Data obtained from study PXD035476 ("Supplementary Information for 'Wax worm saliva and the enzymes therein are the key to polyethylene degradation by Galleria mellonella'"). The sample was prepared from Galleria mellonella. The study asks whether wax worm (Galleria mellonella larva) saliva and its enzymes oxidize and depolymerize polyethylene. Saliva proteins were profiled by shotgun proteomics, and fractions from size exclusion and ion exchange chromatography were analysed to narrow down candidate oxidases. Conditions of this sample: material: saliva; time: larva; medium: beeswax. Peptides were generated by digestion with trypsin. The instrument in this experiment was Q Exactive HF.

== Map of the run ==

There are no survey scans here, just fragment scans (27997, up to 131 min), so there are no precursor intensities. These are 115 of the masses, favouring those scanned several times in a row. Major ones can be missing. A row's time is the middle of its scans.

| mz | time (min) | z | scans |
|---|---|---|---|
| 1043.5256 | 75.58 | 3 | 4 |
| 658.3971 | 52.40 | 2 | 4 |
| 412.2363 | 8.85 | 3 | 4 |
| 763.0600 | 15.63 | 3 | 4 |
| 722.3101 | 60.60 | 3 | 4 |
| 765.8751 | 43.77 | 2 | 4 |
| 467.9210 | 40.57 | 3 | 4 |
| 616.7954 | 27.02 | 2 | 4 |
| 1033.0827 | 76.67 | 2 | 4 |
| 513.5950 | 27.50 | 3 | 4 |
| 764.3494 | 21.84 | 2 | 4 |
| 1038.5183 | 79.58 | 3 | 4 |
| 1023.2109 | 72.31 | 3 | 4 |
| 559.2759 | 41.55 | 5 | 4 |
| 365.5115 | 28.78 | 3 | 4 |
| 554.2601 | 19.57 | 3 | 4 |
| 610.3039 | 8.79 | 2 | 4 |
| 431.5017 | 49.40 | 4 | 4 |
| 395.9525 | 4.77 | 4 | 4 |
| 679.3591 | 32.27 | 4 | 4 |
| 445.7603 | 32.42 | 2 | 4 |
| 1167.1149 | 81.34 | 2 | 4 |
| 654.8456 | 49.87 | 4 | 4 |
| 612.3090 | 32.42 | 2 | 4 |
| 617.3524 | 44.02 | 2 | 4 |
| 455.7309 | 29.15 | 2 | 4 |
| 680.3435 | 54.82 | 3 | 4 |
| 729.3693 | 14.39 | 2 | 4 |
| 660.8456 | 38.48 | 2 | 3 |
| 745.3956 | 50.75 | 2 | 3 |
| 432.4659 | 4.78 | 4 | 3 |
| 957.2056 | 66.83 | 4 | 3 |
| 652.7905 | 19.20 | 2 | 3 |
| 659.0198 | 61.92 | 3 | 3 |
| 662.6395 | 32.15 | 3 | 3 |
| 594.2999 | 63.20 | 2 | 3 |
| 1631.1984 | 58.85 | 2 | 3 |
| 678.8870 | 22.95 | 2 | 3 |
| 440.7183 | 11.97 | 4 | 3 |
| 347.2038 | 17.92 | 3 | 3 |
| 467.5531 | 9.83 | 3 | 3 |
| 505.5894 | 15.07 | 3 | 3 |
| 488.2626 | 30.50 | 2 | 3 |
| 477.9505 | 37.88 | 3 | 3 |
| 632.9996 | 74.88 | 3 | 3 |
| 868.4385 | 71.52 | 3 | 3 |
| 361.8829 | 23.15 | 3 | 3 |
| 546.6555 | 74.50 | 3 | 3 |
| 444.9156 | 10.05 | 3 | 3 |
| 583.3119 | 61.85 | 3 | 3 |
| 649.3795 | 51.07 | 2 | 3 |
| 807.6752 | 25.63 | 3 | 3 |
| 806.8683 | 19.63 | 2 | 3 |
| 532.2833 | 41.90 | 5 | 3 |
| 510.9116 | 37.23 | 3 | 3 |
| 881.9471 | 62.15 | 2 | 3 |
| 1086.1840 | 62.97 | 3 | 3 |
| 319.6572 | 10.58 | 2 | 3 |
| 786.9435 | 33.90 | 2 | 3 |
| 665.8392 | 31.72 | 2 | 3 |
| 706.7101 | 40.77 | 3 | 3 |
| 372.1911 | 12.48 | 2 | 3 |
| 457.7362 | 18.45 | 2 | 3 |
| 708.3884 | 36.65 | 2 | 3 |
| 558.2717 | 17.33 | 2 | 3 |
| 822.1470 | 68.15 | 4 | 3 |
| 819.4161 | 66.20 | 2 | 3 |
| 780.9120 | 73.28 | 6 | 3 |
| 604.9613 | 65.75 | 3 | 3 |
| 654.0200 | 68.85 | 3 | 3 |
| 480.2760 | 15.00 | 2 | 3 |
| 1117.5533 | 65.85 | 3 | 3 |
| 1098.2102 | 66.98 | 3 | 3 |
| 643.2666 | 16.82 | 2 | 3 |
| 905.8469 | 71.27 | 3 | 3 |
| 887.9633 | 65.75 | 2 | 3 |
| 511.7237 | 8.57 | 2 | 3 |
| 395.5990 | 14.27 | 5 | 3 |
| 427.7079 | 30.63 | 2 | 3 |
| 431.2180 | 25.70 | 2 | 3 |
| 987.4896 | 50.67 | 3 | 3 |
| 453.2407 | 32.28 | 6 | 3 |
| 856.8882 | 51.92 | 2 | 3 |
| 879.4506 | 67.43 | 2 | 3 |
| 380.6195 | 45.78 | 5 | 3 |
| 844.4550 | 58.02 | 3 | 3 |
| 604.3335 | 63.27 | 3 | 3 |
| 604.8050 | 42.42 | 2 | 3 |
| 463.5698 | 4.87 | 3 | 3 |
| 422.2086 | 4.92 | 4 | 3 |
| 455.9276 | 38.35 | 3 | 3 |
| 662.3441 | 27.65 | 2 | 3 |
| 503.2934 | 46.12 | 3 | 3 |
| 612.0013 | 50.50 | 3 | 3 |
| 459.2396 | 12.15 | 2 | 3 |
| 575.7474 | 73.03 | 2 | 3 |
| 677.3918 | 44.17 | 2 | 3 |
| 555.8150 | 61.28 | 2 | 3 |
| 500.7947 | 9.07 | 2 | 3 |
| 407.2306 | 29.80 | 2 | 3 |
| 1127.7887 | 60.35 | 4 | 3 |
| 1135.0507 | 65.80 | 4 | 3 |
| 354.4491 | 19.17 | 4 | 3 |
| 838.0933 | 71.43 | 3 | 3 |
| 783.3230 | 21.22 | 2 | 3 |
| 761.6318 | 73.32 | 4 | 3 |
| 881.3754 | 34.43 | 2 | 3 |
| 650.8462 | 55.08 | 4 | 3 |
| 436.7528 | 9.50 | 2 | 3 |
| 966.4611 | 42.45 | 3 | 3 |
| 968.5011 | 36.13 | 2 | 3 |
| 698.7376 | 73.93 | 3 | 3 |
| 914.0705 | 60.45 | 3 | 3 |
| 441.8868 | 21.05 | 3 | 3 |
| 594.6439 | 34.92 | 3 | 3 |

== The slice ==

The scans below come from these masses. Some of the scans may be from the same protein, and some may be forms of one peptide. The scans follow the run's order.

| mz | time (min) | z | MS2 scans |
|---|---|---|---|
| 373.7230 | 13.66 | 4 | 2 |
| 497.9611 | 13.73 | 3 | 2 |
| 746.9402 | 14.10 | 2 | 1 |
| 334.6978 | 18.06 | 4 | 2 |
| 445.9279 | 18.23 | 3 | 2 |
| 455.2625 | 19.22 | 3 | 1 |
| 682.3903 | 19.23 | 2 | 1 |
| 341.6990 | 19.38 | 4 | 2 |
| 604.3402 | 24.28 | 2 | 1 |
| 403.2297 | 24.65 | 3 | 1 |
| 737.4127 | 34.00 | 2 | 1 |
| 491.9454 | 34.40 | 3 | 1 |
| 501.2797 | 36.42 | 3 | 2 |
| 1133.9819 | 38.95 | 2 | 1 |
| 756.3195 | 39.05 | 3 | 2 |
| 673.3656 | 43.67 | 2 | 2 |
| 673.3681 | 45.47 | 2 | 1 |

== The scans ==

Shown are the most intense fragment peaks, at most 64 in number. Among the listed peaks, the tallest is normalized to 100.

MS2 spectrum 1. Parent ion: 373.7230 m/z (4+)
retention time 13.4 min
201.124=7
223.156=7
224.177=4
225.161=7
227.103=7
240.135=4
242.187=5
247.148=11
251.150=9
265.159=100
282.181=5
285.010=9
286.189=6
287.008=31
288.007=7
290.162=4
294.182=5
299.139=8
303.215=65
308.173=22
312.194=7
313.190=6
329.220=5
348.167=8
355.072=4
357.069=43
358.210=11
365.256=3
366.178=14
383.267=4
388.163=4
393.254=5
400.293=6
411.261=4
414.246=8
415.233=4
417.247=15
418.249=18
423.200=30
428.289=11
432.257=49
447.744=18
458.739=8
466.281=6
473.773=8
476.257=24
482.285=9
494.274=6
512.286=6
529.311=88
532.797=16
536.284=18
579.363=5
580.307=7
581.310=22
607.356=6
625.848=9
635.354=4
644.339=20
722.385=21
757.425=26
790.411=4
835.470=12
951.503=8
Proposed peptide: KLSVIGHLDPEKR (near certain)
From: Apolipophorin isoform X1 (LOC113521068, A0A6J1X726)
Peak annotations:
- 303.215: y2
- 432.257: y3
- 529.311: y4
- 265.159: y4^2
- 644.339: y5
- 757.425: y6
- 447.744: y7^2
- 951.503: y8
- 476.257: y8^2
- 532.797: y9^2
- 625.848: y11^2
- 242.187: b2
- 329.220: b3
- 428.289: b4
- 482.285: b9^2
- 286.189: y2-NH3
- 414.246: y3-H2O
- 415.233: y3-NH3
- 512.286: y4-NH3
- 224.177: b2-H2O
- 225.161: b2-NH3
- 312.194: b3-NH3
- 411.261: b4-NH3
- 473.773: b9-NH3^2
- 400.293: a4
- 201.124: int(LS)
- 223.156: int(HL-CO)
- 227.103: int(PE)
- 251.150: int(HL)
- 308.173: int(IGH)
- 366.178: int(HLD)
- 423.200: int(GHLD)

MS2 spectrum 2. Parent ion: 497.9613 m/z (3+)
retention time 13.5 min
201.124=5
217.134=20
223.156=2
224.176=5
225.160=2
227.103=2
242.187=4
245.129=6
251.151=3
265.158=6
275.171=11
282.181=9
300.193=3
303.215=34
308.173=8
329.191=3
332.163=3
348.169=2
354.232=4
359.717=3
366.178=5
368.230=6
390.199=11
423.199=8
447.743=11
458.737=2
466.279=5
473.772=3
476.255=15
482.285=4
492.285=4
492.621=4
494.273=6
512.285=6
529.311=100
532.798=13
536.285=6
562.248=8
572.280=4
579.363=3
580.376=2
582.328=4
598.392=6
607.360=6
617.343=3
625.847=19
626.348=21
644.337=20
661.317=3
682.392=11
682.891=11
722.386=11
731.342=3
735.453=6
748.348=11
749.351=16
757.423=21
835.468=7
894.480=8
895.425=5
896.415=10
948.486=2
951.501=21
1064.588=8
Same neutral mass as scan 1, in a different charge state and at about the same time. The peaks in common include scan 1's y4^2, y5, y6, y7^2, y8, y8^2, y9^2 and y11^2.
Proposed peptide: KLSVIGHLDPEKR (near certain)
From: Apolipophorin isoform X1 (LOC113521068, A0A6J1X726)
Peak annotations:
- 303.215: y2
- 529.311: y4
- 265.158: y4^2
- 644.337: y5
- 757.423: y6
- 894.480: y7
- 447.743: y7^2
- 951.501: y8
- 476.255: y8^2
- 1064.588: y9
- 532.798: y9^2
- 582.328: y10^2
- 625.847: y11^2
- 682.392: y12^2
- 242.187: b2
- 598.392: b6
- 735.453: b7
- 368.230: b7^2
- 482.285: b9^2
- 512.285: y4-NH3
- 224.176: b2-H2O
- 225.160: b2-NH3
- 359.717: b7-NH3^2
- 473.772: b9-NH3^2
- 492.285: precursor-NH3^3
- 201.124: int(LS)
- 223.156: int(HL-CO)
- 227.103: int(PE)
- 251.151: int(HL)
- 282.181: int(LSV-H2O)
- 300.193: int(LSV)
- 308.173: int(IGH)
- 366.178: int(HLD)
- 423.199: int(GHLD)
- 492.621: precursor-NH3^3 13C
- 626.348: y11^2 13C
- 682.891: y12^2 13C

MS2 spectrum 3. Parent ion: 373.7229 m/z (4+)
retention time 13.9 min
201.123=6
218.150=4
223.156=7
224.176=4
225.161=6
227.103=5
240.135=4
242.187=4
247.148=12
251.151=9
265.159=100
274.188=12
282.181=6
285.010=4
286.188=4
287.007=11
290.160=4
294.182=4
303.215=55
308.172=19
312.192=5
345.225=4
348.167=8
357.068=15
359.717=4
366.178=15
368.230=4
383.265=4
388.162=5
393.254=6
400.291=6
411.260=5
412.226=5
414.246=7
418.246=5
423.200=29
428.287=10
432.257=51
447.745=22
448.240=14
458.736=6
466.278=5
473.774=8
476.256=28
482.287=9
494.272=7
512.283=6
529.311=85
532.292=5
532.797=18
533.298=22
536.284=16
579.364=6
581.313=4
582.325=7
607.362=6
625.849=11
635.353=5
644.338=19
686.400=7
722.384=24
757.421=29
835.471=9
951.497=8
Same precursor as scan 1. Recurring here: scan 1's y4^2, y5, y6, y7^2, y8, y8^2, y9^2 and y11^2.
Proposed peptide: KLSVIGHLDPEKR (near certain)
From: Apolipophorin isoform X1 (LOC113521068, A0A6J1X726)
Peak annotations:
- 303.215: y2
- 432.257: y3
- 529.311: y4
- 265.159: y4^2
- 644.338: y5
- 757.421: y6
- 447.745: y7^2
- 951.497: y8
- 476.256: y8^2
- 532.797: y9^2
- 625.849: y11^2
- 242.187: b2
- 428.287: b4
- 368.230: b7^2
- 482.287: b9^2
- 286.188: y2-NH3
- 414.246: y3-H2O
- 512.283: y4-NH3
- 224.176: b2-H2O
- 225.161: b2-NH3
- 312.192: b3-NH3
- 411.260: b4-NH3
- 359.717: b7-NH3^2
- 473.774: b9-NH3^2
- 400.291: a4
- 201.123: int(LS)
- 223.156: int(HL-CO)
- 227.103: int(PE)
- 251.151: int(HL)
- 308.172: int(IGH)
- 366.178: int(HLD)
- 423.200: int(GHLD)
- 533.298: y9^2 13C

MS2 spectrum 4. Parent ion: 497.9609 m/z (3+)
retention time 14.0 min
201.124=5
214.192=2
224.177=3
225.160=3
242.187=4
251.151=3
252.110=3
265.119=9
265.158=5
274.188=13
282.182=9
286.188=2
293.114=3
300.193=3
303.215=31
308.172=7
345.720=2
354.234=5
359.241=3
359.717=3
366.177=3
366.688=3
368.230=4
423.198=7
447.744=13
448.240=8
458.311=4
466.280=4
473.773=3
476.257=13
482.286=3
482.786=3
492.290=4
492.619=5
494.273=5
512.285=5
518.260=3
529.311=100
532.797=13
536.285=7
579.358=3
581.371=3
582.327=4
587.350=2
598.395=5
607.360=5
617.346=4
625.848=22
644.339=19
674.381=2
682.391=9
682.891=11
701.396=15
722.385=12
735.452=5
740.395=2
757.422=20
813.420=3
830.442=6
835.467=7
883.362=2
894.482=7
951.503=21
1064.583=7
Same precursor as scan 2. Recurring here: that scan's y7^2, y8, y8^2, y9, y9^2, y10^2, y11^2 and y12^2.
Proposed peptide: KLSVIGHLDPEKR (near certain)
From: Apolipophorin isoform X1 (LOC113521068, A0A6J1X726)
Peak annotations:
- 303.215: y2
- 529.311: y4
- 265.158: y4^2
- 644.339: y5
- 757.422: y6
- 894.482: y7
- 447.744: y7^2
- 951.503: y8
- 476.257: y8^2
- 1064.583: y9
- 532.797: y9^2
- 582.327: y10^2
- 625.848: y11^2
- 682.391: y12^2
- 242.187: b2
- 598.395: b6
- 735.452: b7
- 368.230: b7^2
- 482.286: b9^2
- 286.188: y2-NH3
- 512.285: y4-NH3
- 740.395: y6-NH3
- 224.177: b2-H2O
- 225.160: b2-NH3
- 581.371: b6-NH3
- 359.717: b7-NH3^2
- 473.773: b9-NH3^2
- 214.192: a2
- 492.290: precursor-NH3^3
- 201.124: int(LS)
- 251.151: int(HL)
- 282.182: int(LSV-H2O)
- 300.193: int(LSV)
- 308.172: int(IGH)
- 366.177: int(HLD)
- 423.198: int(GHLD)
- 482.786: b9^2 13C
- 682.891: y12^2 13C

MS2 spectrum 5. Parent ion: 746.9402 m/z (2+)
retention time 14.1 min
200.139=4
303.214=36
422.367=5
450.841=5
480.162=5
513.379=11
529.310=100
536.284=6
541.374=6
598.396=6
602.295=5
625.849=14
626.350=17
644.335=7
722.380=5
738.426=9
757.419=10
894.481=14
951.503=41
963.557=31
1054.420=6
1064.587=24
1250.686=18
Proposed peptide: KLSVIGHLDPEKR at M+1 (near certain)
From: Apolipophorin isoform X1 (LOC113521068, A0A6J1X726)
Peak annotations:
- 303.214: y2
- 529.310: y4
- 644.335: y5
- 757.419: y6
- 894.481: y7
- 951.503: y8
- 1064.587: y9
- 1250.686: y11
- 625.849: y11^2
- 541.374: b5
- 598.396: b6
- 963.557: b9
- 513.379: a5
- 626.350: y11^2 13C

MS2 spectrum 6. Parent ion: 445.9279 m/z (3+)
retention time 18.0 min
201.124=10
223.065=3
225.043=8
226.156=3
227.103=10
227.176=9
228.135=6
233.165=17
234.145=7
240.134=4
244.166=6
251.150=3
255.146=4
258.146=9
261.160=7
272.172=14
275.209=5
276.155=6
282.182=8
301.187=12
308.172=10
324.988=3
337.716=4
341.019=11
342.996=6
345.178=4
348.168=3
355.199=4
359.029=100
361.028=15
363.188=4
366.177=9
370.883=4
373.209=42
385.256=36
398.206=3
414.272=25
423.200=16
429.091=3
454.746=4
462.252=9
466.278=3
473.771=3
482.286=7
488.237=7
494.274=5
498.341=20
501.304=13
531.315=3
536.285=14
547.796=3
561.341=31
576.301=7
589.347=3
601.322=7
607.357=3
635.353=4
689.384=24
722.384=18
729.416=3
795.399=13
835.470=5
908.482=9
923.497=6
Compared with scan 4, the neutral mass is about 156.10 Da lighter. Shared peaks include that scan's b9^2. Shifted by that mass, divided by the ion's charge: scan 4's y4 to 373.209 (y3 here), y5 to 488.237 (y4 here), y6 to 601.322 (y5 here), y8 to 795.399 (y7 here), y8^2 to 398.206 (y7^2 here).
Proposed peptide: KLSVIGHLDPEK (near certain)
From: Apolipophorin isoform X1 (LOC113521068, A0A6J1X726)
Peak annotations:
- 276.155: y2
- 373.209: y3
- 488.237: y4
- 601.322: y5
- 795.399: y7
- 398.206: y7^2
- 908.482: y8
- 454.746: y8^2
- 547.796: y10^2
- 482.286: b9^2
- 258.146: y2-H2O
- 355.199: y3-H2O
- 473.771: b9-NH3^2

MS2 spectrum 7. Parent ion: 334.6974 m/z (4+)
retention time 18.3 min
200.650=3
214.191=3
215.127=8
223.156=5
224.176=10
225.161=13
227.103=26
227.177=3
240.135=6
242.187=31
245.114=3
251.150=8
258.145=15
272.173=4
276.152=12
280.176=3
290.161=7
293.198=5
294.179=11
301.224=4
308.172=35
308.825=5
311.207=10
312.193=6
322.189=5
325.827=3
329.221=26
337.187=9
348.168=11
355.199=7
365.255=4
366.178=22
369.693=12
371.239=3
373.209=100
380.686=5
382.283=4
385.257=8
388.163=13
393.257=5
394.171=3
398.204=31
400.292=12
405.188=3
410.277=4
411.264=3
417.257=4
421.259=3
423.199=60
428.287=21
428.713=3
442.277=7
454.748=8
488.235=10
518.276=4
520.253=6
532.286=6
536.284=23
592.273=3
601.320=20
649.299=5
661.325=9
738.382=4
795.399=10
The same neutral mass as scan 6, at another charge and at about the same time. Shared peaks include that scan's y2, y3, y4, y5, y7, y7^2 and y8^2.
Proposed peptide: KLSVIGHLDPEK (near certain)
From: Apolipophorin isoform X1 (LOC113521068, A0A6J1X726)
Peak annotations:
- 276.152: y2
- 373.209: y3
- 488.235: y4
- 601.320: y5
- 738.382: y6
- 369.693: y6^2
- 795.399: y7
- 398.204: y7^2
- 454.748: y8^2
- 242.187: b2
- 329.221: b3
- 428.287: b4
- 258.145: y2-H2O
- 355.199: y3-H2O
- 224.176: b2-H2O
- 225.161: b2-NH3
- 311.207: b3-H2O
- 312.193: b3-NH3
- 410.277: b4-H2O
- 411.264: b4-NH3
- 214.191: a2
- 301.224: a3
- 400.292: a4
- 223.156: int(HL-CO)
- 227.103: int(PE)
- 251.150: int(HL)
- 308.172: int(IGH)
- 366.178: int(HLD)
- 421.259: int(IGHL)
- 423.199: int(GHLD)

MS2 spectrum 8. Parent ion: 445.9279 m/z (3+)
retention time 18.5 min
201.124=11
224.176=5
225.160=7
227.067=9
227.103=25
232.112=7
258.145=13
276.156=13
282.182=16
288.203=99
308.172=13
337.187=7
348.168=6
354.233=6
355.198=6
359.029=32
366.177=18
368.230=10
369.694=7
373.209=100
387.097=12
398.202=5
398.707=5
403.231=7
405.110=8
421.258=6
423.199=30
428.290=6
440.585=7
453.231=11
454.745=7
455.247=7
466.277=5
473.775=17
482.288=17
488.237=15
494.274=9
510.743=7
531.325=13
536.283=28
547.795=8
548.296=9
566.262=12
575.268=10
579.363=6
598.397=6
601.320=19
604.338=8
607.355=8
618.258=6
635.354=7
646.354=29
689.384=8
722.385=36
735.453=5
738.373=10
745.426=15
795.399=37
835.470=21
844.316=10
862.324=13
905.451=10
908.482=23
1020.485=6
Same precursor as scan 6. Recurring here: scan 6's y3, y4, y5, y7, y7^2, y8, y8^2 and y10^2.
Proposed peptide: KLSVIGHLDPEK (near certain)
From: Apolipophorin isoform X1 (LOC113521068, A0A6J1X726)
Peak annotations:
- 276.156: y2
- 373.209: y3
- 488.237: y4
- 601.320: y5
- 738.373: y6
- 369.694: y6^2
- 795.399: y7
- 398.202: y7^2
- 908.482: y8
- 454.745: y8^2
- 547.795: y10^2
- 604.338: y11^2
- 403.231: y11^3
- 428.290: b4
- 598.397: b6
- 735.453: b7
- 368.230: b7^2
- 482.288: b9^2
- 258.145: y2-H2O
- 355.198: y3-H2O
- 224.176: b2-H2O
- 225.160: b2-NH3
- 473.775: b9-NH3^2
- 308.172: int(IGH)
- 366.177: int(HLD)
- 421.258: int(IGHL)
- 423.199: int(GHLD)
- 398.707: y7^2 13C
- 455.247: y8^2 13C
- 548.296: y10^2 13C

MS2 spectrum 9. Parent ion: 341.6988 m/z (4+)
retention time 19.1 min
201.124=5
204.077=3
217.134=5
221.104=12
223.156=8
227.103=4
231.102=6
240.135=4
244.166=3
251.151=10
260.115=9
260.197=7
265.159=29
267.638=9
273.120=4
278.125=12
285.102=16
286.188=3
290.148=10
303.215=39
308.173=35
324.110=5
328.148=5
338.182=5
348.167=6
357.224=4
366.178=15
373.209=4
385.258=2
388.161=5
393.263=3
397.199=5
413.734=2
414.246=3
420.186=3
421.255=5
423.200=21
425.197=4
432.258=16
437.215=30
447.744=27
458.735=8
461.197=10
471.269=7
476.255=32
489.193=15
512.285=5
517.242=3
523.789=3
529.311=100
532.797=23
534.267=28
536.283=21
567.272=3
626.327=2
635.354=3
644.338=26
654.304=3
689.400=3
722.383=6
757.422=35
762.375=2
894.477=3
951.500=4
Relative to scan 4, this peptide measures about 128.09 Da lighter. Shared peaks include that scan's y4^2, y5, y6, y7, y7^2, y8, y8^2 and y9^2.
Proposed peptide: LSVIGHLDPEKR (near certain)
From: Apolipophorin isoform X1 (LOC113521068, A0A6J1X726)
Peak annotations:
- 303.215: y2
- 432.258: y3
- 529.311: y4
- 265.159: y4^2
- 644.338: y5
- 757.422: y6
- 894.477: y7
- 447.744: y7^2
- 951.500: y8
- 476.255: y8^2
- 532.797: y9^2
- 201.124: b2
- 286.188: y2-NH3
- 414.246: y3-H2O
- 512.285: y4-NH3
- 626.327: y5-H2O
- 523.789: y9-H2O^2
- 223.156: int(HL-CO)
- 227.103: int(PE)
- 251.151: int(HL)
- 308.173: int(IGH)
- 366.178: int(HLD)
- 421.255: int(IGHL)
- 423.200: int(GHLD)

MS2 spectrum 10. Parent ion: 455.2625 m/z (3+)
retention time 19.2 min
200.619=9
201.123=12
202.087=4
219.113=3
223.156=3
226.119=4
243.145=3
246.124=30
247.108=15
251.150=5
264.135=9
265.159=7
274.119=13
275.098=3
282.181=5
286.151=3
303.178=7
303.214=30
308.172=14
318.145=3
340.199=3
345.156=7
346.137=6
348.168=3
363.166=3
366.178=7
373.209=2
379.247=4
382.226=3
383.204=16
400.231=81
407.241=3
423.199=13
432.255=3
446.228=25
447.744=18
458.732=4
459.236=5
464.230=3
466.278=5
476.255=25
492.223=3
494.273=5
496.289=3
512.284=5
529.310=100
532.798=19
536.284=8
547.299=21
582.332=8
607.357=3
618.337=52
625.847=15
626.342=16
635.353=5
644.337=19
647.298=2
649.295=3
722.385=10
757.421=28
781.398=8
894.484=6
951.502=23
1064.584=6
Same neutral mass as scan 9, in a different charge state and at about the same time. Shared peaks include that scan's y4^2, y5, y6, y7, y7^2, y8, y8^2 and y9^2.
Proposed peptide: LSVIGHLDPEKR (near certain)
From: Apolipophorin isoform X1 (LOC113521068, A0A6J1X726)
Peak annotations:
- 303.214: y2
- 432.255: y3
- 529.310: y4
- 265.159: y4^2
- 644.337: y5
- 757.421: y6
- 894.484: y7
- 447.744: y7^2
- 951.502: y8
- 476.255: y8^2
- 1064.584: y9
- 532.798: y9^2
- 582.332: y10^2
- 625.847: y11^2
- 201.123: b2
- 607.357: b6
- 512.284: y4-NH3
- 282.181: b3-H2O
- 223.156: int(HL-CO)
- 251.150: int(HL)
- 308.172: int(IGH)
- 366.178: int(HLD)
- 407.241: int(VIGH)
- 423.199: int(GHLD)

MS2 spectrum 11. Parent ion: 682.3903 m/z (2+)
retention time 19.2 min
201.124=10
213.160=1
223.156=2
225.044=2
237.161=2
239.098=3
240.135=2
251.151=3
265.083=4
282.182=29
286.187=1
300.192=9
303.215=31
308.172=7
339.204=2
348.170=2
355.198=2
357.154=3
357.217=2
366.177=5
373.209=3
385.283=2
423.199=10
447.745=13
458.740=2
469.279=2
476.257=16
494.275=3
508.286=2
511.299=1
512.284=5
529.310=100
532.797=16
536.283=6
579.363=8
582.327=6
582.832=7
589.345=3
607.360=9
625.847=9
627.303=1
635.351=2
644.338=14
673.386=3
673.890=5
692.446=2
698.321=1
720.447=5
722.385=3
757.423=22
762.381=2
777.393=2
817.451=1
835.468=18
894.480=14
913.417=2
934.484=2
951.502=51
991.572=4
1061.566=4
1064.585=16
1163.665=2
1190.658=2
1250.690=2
The same neutral mass as scan 9, in a different charge state and at about the same time. Shared peaks include scan 9's y4, y5, y6, y7, y7^2, y8, y8^2 and y9^2.
Proposed peptide: LSVIGHLDPEKR (near certain)
From: Apolipophorin isoform X1 (LOC113521068, A0A6J1X726)
Peak annotations:
- 303.215: y2
- 529.310: y4
- 644.338: y5
- 757.423: y6
- 894.480: y7
- 447.745: y7^2
- 951.502: y8
- 476.257: y8^2
- 1064.585: y9
- 532.797: y9^2
- 1163.665: y10
- 582.327: y10^2
- 1250.690: y11
- 625.847: y11^2
- 201.124: b2
- 300.192: b3
- 607.360: b6
- 720.447: b7
- 835.468: b8
- 1061.566: b10
- 286.187: y2-NH3
- 511.299: y4-H2O
- 512.284: y4-NH3
- 934.484: y8-NH3
- 282.182: b3-H2O
- 589.345: b6-H2O
- 817.451: b8-H2O
- 579.363: a6
- 692.446: a7
- 673.386: precursor-H2O^2
- 213.160: int(VI)
- 223.156: int(HL-CO)
- 251.151: int(HL)
- 308.172: int(IGH)
- 355.198: int(PEK)
- 366.177: int(HLD)
- 423.199: int(GHLD)
- 582.832: y10^2 13C
- 673.890: precursor-H2O^2 13C

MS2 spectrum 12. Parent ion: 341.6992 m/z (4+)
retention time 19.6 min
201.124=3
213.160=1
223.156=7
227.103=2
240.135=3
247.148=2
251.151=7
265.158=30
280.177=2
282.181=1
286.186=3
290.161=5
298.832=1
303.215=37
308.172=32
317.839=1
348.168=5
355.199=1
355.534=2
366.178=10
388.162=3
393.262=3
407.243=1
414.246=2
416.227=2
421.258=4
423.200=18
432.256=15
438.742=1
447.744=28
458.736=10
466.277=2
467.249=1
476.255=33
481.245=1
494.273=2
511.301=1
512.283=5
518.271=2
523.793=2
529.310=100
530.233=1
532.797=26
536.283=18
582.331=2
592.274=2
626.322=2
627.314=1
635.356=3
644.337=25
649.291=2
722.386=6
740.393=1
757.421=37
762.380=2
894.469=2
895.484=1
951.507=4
Same precursor as scan 9. Shared peaks include that scan's y4, y4^2, y5, y6, y7^2, y8, y8^2 and y9^2.
Proposed peptide: LSVIGHLDPEKR (near certain)
From: Apolipophorin isoform X1 (LOC113521068, A0A6J1X726)
Peak annotations:
- 303.215: y2
- 432.256: y3
- 529.310: y4
- 265.158: y4^2
- 644.337: y5
- 757.421: y6
- 447.744: y7^2
- 298.832: y7^3
- 951.507: y8
- 476.255: y8^2
- 317.839: y8^3
- 532.797: y9^2
- 355.534: y9^3
- 582.331: y10^2
- 201.124: b2
- 286.186: y2-NH3
- 414.246: y3-H2O
- 511.301: y4-H2O
- 512.283: y4-NH3
- 626.322: y5-H2O
- 627.314: y5-NH3
- 740.393: y6-NH3
- 438.742: y7-H2O^2
- 467.249: y8-H2O^2
- 523.793: y9-H2O^2
- 282.181: b3-H2O
- 213.160: int(VI)
- 223.156: int(HL-CO)
- 227.103: int(PE)
- 251.151: int(HL)
- 308.172: int(IGH)
- 355.199: int(PEK)
- 366.178: int(HLD)
- 407.243: int(VIGH)
- 421.258: int(IGHL)
- 423.200: int(GHLD)

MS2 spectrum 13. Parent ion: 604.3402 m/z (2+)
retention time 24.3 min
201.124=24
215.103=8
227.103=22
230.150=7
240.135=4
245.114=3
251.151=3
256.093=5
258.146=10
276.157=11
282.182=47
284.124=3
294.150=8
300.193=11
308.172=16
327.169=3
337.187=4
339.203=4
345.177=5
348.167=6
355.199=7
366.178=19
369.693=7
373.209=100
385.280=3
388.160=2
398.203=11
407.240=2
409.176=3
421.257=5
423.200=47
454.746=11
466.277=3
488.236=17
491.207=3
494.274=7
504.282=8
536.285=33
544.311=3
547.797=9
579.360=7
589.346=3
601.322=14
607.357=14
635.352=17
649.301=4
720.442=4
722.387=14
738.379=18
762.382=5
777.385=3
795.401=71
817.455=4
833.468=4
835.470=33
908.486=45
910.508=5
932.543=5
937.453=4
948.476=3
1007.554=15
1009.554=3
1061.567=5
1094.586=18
Compared with scan 7, the neutral mass is about 128.09 Da lighter. The peaks in common include scan 7's y3, y4, y5, y6, y6^2, y7, y7^2 and y8^2. Shifted by that mass: that scan's b3 to 201.124 (b2 here), b4 to 300.193 (b3 here).
Proposed peptide: LSVIGHLDPEK (near certain)
From: Apolipophorin isoform X1 (LOC113521068, A0A6J1X726)
Peak annotations:
- 276.157: y2
- 373.209: y3
- 488.236: y4
- 601.322: y5
- 738.379: y6
- 369.693: y6^2
- 795.401: y7
- 398.203: y7^2
- 908.486: y8
- 454.746: y8^2
- 1007.554: y9
- 504.282: y9^2
- 1094.586: y10
- 547.797: y10^2
- 201.124: b2
- 300.193: b3
- 607.357: b6
- 720.442: b7
- 835.470: b8
- 1061.567: b10
- 258.146: y2-H2O
- 355.199: y3-H2O
- 777.385: y7-H2O
- 282.182: b3-H2O
- 589.346: b6-H2O
- 817.455: b8-H2O
- 579.360: a6
- 227.103: int(PE)
- 251.151: int(HL)
- 308.172: int(IGH)
- 366.178: int(HLD)
- 407.240: int(VIGH)
- 421.257: int(IGHL)
- 423.200: int(GHLD)

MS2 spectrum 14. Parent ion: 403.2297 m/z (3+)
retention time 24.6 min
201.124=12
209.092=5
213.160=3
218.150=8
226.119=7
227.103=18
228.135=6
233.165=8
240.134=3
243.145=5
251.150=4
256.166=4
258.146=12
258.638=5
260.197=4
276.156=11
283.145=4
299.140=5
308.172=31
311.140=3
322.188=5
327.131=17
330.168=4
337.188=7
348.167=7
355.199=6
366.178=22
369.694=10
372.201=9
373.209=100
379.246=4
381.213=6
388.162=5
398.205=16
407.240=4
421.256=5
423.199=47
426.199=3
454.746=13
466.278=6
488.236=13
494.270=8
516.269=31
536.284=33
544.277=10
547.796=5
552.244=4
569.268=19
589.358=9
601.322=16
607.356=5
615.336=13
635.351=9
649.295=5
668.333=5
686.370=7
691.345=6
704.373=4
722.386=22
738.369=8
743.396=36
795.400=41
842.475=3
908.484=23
Same neutral mass as scan 13, in a different charge state and at about the same time. Shared peaks include that scan's y4, y5, y6^2, y7, y7^2, y8, y8^2 and y10^2.
Proposed peptide: LSVIGHLDPEK (near certain)
From: Apolipophorin isoform X1 (LOC113521068, A0A6J1X726)
Peak annotations:
- 276.156: y2
- 373.209: y3
- 488.236: y4
- 601.322: y5
- 369.694: y6^2
- 795.400: y7
- 398.205: y7^2
- 908.484: y8
- 454.746: y8^2
- 547.796: y10^2
- 201.124: b2
- 607.356: b6
- 258.146: y2-H2O
- 355.199: y3-H2O
- 308.172: int(IGH)
- 366.178: int(HLD)
- 407.240: int(VIGH)
- 421.256: int(IGHL)
- 423.199: int(GHLD)
Apparently also in the isolation window: NKPNDVVVGAVGHFR (4+, m/z 402.97): b2 243.145, y2 322.188, y4 516.269, b5 569.268, y5 615.336, b6 668.333, y6 686.370, y7 743.396

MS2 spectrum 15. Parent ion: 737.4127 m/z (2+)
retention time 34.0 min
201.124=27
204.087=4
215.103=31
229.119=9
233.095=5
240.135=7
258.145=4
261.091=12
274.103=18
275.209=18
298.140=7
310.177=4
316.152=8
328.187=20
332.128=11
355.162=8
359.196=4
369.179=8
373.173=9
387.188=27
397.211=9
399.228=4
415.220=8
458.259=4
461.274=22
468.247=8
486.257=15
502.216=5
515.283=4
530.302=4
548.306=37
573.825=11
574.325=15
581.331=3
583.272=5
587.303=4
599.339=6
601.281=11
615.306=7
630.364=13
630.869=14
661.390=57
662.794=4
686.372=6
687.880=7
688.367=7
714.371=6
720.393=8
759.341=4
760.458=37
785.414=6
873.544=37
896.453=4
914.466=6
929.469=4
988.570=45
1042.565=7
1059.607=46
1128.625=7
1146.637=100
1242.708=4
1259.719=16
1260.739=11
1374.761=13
Proposed peptide: VDISADLVLSGEKK (near certain)
From: Apolipophorin isoform X1 (LOC113521068, A0A6J1X726)
Peak annotations:
- 275.209: y2
- 461.274: y4
- 548.306: y5
- 661.390: y6
- 760.458: y7
- 873.544: y8
- 988.570: y9
- 1059.607: y10
- 530.302: y10^2
- 1146.637: y11
- 573.825: y11^2
- 1259.719: y12
- 630.364: y12^2
- 1374.761: y13
- 687.880: y13^2
- 215.103: b2
- 328.187: b3
- 415.220: b4
- 486.257: b5
- 601.281: b6
- 714.371: b7
- 1128.625: y11-H2O
- 1242.708: y12-NH3
- 310.177: b3-H2O
- 397.211: b4-H2O
- 468.247: b5-H2O
- 583.272: b6-H2O
- 458.259: a5
- 686.372: a7
- 201.124: int(IS)
- 229.119: int(DI)
- 240.135: int(EK-H2O)
- 258.145: int(EK)
- 274.103: int(SAD)
- 298.140: int(DIS-H2O)
- 316.152: int(DIS)
- 387.188: int(DISA)
- 399.228: int(ADLV)
- 574.325: y11^2 13C
- 630.869: y12^2 13C

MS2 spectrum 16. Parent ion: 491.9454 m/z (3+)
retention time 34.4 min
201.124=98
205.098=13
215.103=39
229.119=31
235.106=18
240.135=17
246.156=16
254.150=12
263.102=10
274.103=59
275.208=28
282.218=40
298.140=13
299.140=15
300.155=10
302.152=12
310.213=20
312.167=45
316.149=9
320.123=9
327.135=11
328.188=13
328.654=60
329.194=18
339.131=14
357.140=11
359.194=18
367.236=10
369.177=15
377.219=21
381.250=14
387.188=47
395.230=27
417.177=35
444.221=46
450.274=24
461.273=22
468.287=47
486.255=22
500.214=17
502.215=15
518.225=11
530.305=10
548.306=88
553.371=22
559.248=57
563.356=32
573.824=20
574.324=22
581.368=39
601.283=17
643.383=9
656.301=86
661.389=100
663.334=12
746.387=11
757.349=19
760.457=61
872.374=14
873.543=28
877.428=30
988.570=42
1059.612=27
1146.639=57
Same neutral mass as scan 15, at another charge and at about the same time. Recurring here: scan 15's y6, y7, y8, y9, y10, y10^2, y11 and y11^2.
Proposed peptide: VDISADLVLSGEKK (near certain)
From: Apolipophorin isoform X1 (LOC113521068, A0A6J1X726)
Peak annotations:
- 275.208: y2
- 461.273: y4
- 548.306: y5
- 661.389: y6
- 760.457: y7
- 873.543: y8
- 988.570: y9
- 1059.612: y10
- 530.305: y10^2
- 1146.639: y11
- 573.824: y11^2
- 215.103: b2
- 328.188: b3
- 486.255: b5
- 601.283: b6
- 643.383: y6-H2O
- 274.103: int(SAD)
- 298.140: int(DIS-H2O)
- 300.155: int(ADL)
- 316.149: int(DIS)
- 387.188: int(DISA)
- 574.324: y11^2 13C

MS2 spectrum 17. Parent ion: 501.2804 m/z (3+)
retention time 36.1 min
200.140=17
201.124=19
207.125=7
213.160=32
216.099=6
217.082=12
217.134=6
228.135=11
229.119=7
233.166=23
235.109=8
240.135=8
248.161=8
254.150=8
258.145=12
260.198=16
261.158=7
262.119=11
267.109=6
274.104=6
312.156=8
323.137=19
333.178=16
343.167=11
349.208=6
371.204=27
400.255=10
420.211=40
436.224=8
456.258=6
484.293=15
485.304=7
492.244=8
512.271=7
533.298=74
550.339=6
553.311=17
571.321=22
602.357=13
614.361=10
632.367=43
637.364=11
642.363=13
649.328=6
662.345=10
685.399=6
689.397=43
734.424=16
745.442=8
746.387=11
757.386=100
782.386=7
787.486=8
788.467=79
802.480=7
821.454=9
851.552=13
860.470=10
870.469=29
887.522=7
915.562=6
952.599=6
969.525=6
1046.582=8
Proposed peptide: RVDISADLVLSGEK (near certain)
From: Apolipophorin isoform X1 (LOC113521068, A0A6J1X726)
Peak annotations:
- 333.178: y3
- 420.211: y4
- 533.298: y5
- 632.367: y6
- 745.442: y7
- 860.470: y8
- 371.204: b3
- 484.293: b4
- 571.321: b5
- 642.363: b6
- 757.386: b7
- 870.469: b8
- 969.525: b9
- 258.145: y2-H2O
- 614.361: y6-H2O
- 553.311: b5-H2O
- 201.124: int(IS)
- 213.160: int(LV)
- 229.119: int(DI)
- 274.104: int(SAD)

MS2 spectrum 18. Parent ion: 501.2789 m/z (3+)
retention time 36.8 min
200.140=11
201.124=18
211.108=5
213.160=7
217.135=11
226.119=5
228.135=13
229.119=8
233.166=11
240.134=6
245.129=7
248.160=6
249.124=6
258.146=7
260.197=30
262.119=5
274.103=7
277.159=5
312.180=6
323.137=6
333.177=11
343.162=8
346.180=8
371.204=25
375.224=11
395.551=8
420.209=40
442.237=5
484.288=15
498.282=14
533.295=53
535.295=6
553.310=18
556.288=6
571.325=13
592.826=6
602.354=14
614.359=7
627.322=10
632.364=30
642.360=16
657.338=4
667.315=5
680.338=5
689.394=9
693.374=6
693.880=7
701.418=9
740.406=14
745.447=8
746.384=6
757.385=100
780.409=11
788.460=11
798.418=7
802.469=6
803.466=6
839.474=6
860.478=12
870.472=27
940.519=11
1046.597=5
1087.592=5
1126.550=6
The same precursor as scan 17. Recurring here: scan 17's b7, b8, y3, y4, y5, y6, y7 and y8.
Proposed peptide: RVDISADLVLSGEK (near certain)
From: Apolipophorin isoform X1 (LOC113521068, A0A6J1X726)
Peak annotations:
- 333.177: y3
- 420.209: y4
- 533.295: y5
- 632.364: y6
- 745.447: y7
- 860.478: y8
- 371.204: b3
- 484.288: b4
- 571.325: b5
- 642.360: b6
- 757.385: b7
- 870.472: b8
- 258.146: y2-H2O
- 614.359: y6-H2O
- 553.310: b5-H2O
- 277.159: b5-H2O^2
- 201.124: int(IS)
- 213.160: int(LV)
- 229.119: int(DI)
- 274.103: int(SAD)

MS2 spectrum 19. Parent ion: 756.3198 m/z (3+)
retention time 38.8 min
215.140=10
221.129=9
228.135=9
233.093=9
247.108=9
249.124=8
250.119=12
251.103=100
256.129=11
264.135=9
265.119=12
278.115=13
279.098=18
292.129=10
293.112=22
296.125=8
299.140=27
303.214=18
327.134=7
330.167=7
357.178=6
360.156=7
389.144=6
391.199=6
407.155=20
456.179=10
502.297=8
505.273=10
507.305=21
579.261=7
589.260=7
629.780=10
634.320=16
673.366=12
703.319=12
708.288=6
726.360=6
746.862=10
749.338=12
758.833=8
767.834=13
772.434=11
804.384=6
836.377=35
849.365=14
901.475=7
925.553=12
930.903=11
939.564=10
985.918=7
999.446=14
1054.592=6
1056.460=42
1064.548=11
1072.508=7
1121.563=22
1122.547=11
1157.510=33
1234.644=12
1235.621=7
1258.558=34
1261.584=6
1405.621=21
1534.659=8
Proposed peptide: DYQYYEFTTGYSDESDRK (near certain)
From: Apolipophorin isoform X1 (LOC113521068, A0A6J1X726)
Peak annotations:
- 303.214: y2
- 505.273: y4
- 634.320: y5
- 749.338: y6
- 836.377: y7
- 999.446: y8
- 1056.460: y9
- 1157.510: y10
- 579.261: y10^2
- 1258.558: y11
- 629.780: y11^2
- 1405.621: y12
- 703.319: y12^2
- 1534.659: y13
- 767.834: y13^2
- 849.365: y14^2
- 930.903: y15^2
- 279.098: b2
- 407.155: b3
- 758.833: y13-H2O^2
- 985.918: y16-H2O^2
- 389.144: b3-H2O
- 251.103: a2
- 221.129: int(FT-CO)
- 249.124: int(FT)
- 264.135: int(YQ-CO)
- 265.119: int(YE-CO)
- 292.129: int(YQ)
- 293.112: int(YE)
- 299.140: int(YY-CO)
- 327.134: int(YY)
- 456.179: int(YYE)

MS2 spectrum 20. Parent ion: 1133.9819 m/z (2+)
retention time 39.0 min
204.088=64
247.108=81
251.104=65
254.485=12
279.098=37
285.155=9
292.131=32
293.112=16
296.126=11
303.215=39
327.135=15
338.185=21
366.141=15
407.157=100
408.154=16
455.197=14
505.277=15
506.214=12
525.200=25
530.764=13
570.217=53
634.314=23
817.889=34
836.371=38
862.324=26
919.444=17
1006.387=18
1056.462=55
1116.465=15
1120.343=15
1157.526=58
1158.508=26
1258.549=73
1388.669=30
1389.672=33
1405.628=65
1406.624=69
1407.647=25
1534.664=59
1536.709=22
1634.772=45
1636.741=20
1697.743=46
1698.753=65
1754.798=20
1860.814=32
The same neutral mass as scan 19, at another charge and at about the same time. Recurring here: that scan's y4, y5, y7, y9, y10, y11, y12 and y13.
Proposed peptide: DYQYYEFTTGYSDESDRK (near certain)
From: Apolipophorin isoform X1 (LOC113521068, A0A6J1X726)
Peak annotations:
- 303.215: y2
- 505.277: y4
- 634.314: y5
- 836.371: y7
- 1056.462: y9
- 1157.526: y10
- 1258.549: y11
- 1405.628: y12
- 1534.664: y13
- 1697.743: y14
- 1860.814: y15
- 279.098: b2
- 407.157: b3
- 570.217: b4
- 862.324: b6
- 251.104: a2
- 292.131: int(YQ)
- 293.112: int(YE)
- 327.135: int(YY)
- 1406.624: y12 13C
- 1698.753: y14 13C

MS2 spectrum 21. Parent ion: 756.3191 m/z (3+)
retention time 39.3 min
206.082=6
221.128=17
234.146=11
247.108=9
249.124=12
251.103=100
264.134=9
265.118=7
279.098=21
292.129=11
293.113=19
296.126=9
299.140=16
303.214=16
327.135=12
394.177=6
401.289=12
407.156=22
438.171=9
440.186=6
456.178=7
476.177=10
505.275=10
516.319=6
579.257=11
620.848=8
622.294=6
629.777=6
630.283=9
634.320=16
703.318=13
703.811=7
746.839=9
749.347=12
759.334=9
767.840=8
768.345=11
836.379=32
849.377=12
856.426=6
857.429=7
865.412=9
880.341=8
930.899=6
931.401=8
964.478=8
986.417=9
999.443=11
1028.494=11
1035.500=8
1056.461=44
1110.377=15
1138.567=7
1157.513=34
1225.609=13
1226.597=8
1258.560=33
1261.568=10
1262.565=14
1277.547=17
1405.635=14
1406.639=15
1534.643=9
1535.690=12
Same precursor as scan 19. Shared peaks include scan 19's y10^2, y11, y11^2, y12, y12^2, y13^2, y14^2 and y15^2.
Proposed peptide: DYQYYEFTTGYSDESDRK (near certain)
From: Apolipophorin isoform X1 (LOC113521068, A0A6J1X726)
Peak annotations:
- 303.214: y2
- 505.275: y4
- 634.320: y5
- 749.347: y6
- 836.379: y7
- 999.443: y8
- 1056.461: y9
- 1157.513: y10
- 579.257: y10^2
- 1258.560: y11
- 629.777: y11^2
- 1405.635: y12
- 703.318: y12^2
- 767.840: y13^2
- 849.377: y14^2
- 930.899: y15^2
- 279.098: b2
- 407.156: b3
- 759.334: y13-NH3^2
- 986.417: y16-NH3^2
- 251.103: a2
- 221.128: int(FT-CO)
- 249.124: int(FT)
- 264.134: int(YQ-CO)
- 265.118: int(YE-CO)
- 292.129: int(YQ)
- 293.113: int(YE)
- 299.140: int(YY-CO)
- 327.135: int(YY)
- 438.171: int(YYE-H2O)
- 440.186: int(YEF)
- 456.178: int(YYE)
- 630.283: y11^2 13C
- 768.345: y13^2 13C
- 931.401: y15^2 13C
- 1406.639: y12 13C

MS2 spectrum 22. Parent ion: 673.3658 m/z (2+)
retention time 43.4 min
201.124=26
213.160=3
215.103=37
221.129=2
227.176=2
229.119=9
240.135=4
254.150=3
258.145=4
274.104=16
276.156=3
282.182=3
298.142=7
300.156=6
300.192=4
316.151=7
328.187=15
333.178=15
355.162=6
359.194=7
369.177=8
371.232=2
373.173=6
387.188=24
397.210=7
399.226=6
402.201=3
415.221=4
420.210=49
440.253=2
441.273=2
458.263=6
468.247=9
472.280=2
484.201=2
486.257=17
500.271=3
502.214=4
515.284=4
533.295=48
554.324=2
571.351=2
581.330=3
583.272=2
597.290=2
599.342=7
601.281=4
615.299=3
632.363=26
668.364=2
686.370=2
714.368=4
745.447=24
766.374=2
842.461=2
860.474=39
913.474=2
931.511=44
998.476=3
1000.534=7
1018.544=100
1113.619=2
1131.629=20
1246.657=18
Compared with scan 15, this peptide measures about 128.09 Da lighter. Recurring here: scan 15's b2, b3, b4, b5, b6 and b7. Shifted by that mass: scan 15's y4 to 333.178 (y3 here), y5 to 420.210 (y4 here), y6 to 533.295 (y5 here), y7 to 632.363 (y6 here), y8 to 745.447 (y7 here).
Proposed peptide: VDISADLVLSGEK (near certain)
From: Apolipophorin isoform X1 (LOC113521068, A0A6J1X726)
Peak annotations:
- 276.156: y2
- 333.178: y3
- 420.210: y4
- 533.295: y5
- 632.363: y6
- 745.447: y7
- 860.474: y8
- 931.511: y9
- 1018.544: y10
- 1131.629: y11
- 1246.657: y12
- 215.103: b2
- 328.187: b3
- 415.221: b4
- 486.257: b5
- 601.281: b6
- 714.368: b7
- 258.145: y2-H2O
- 316.151: y3-NH3
- 402.201: y4-H2O
- 515.284: y5-H2O
- 842.461: y8-H2O
- 1000.534: y10-H2O
- 1113.619: y11-H2O
- 397.210: b4-H2O
- 468.247: b5-H2O
- 583.272: b6-H2O
- 300.192: a3
- 458.263: a5
- 686.370: a7
- 201.124: int(IS)
- 213.160: int(LV)
- 229.119: int(DI)
- 274.104: int(SAD)
- 300.156: int(ADL)
- 387.188: int(DISA)
- 399.226: int(ADLV)
- 441.273: int(DLVL)

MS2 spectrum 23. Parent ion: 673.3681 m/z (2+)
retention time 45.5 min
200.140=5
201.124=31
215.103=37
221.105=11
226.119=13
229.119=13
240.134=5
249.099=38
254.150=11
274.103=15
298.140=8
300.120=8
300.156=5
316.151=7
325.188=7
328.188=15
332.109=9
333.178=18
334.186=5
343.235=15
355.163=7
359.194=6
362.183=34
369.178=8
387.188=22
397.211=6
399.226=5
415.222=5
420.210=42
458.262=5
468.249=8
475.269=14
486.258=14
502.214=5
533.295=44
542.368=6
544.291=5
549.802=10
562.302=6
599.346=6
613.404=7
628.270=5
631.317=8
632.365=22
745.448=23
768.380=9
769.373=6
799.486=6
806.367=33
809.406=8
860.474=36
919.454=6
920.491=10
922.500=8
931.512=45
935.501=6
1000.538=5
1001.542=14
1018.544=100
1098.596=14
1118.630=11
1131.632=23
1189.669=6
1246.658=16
The same precursor as scan 22, but 2 min later. Recurring here: scan 22's y5, y6, y7, y8, y9, y10, y11 and y12.
Proposed peptide: VDISADLVLSGEK (near certain)
From: Apolipophorin isoform X1 (LOC113521068, A0A6J1X726)
Peak annotations:
- 333.178: y3
- 420.210: y4
- 533.295: y5
- 632.365: y6
- 745.448: y7
- 860.474: y8
- 931.512: y9
- 1018.544: y10
- 1131.632: y11
- 1246.658: y12
- 215.103: b2
- 328.188: b3
- 415.222: b4
- 486.258: b5
- 316.151: y3-NH3
- 1000.538: y10-H2O
- 397.211: b4-H2O
- 468.249: b5-H2O
- 458.262: a5
- 201.124: int(IS)
- 229.119: int(DI)
- 274.103: int(SAD)
- 300.156: int(ADL)
- 387.188: int(DISA)
- 399.226: int(ADLV)

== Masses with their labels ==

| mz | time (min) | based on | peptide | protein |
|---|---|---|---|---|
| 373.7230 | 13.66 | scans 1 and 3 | KLSVIGHLDPEKR | Apolipophorin isoform X1 (A0A6J1X726) |
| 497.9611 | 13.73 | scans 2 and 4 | KLSVIGHLDPEKR | Apolipophorin isoform X1 (A0A6J1X726) |
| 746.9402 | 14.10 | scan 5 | KLSVIGHLDPEKR at M+1 | Apolipophorin isoform X1 (A0A6J1X726) |
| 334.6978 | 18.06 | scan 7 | KLSVIGHLDPEK | Apolipophorin isoform X1 (A0A6J1X726) |
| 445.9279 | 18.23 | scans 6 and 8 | KLSVIGHLDPEK | Apolipophorin isoform X1 (A0A6J1X726) |
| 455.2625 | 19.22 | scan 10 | LSVIGHLDPEKR | Apolipophorin isoform X1 (A0A6J1X726) |
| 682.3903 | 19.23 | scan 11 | LSVIGHLDPEKR | Apolipophorin isoform X1 (A0A6J1X726) |
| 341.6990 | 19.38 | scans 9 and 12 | LSVIGHLDPEKR | Apolipophorin isoform X1 (A0A6J1X726) |
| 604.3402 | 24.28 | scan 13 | LSVIGHLDPEK | Apolipophorin isoform X1 (A0A6J1X726) |
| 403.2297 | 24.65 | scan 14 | LSVIGHLDPEK | Apolipophorin isoform X1 (A0A6J1X726) |
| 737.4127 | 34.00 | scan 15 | VDISADLVLSGEKK | Apolipophorin isoform X1 (A0A6J1X726) |
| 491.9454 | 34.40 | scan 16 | VDISADLVLSGEKK | Apolipophorin isoform X1 (A0A6J1X726) |
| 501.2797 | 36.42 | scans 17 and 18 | RVDISADLVLSGEK | Apolipophorin isoform X1 (A0A6J1X726) |
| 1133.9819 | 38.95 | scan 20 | DYQYYEFTTGYSDESDRK | Apolipophorin isoform X1 (A0A6J1X726) |
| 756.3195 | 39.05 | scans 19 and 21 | DYQYYEFTTGYSDESDRK | Apolipophorin isoform X1 (A0A6J1X726) |
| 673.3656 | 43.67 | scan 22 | VDISADLVLSGEK | Apolipophorin isoform X1 (A0A6J1X726) |
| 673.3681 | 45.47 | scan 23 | VDISADLVLSGEK | Apolipophorin isoform X1 (A0A6J1X726) |

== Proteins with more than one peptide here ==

- Scans 1, 2, 3, 4, 5, 6, 7, 8, 9, 10, 11, 12, 13, 14, 15, 16, 17, 18, 19, 20, 21, 22 and 23: 8 peptides of Apolipophorin isoform X1 (LOC113521068, A0A6J1X726). These scans cover residues 2309-2352 of its 3305 residues.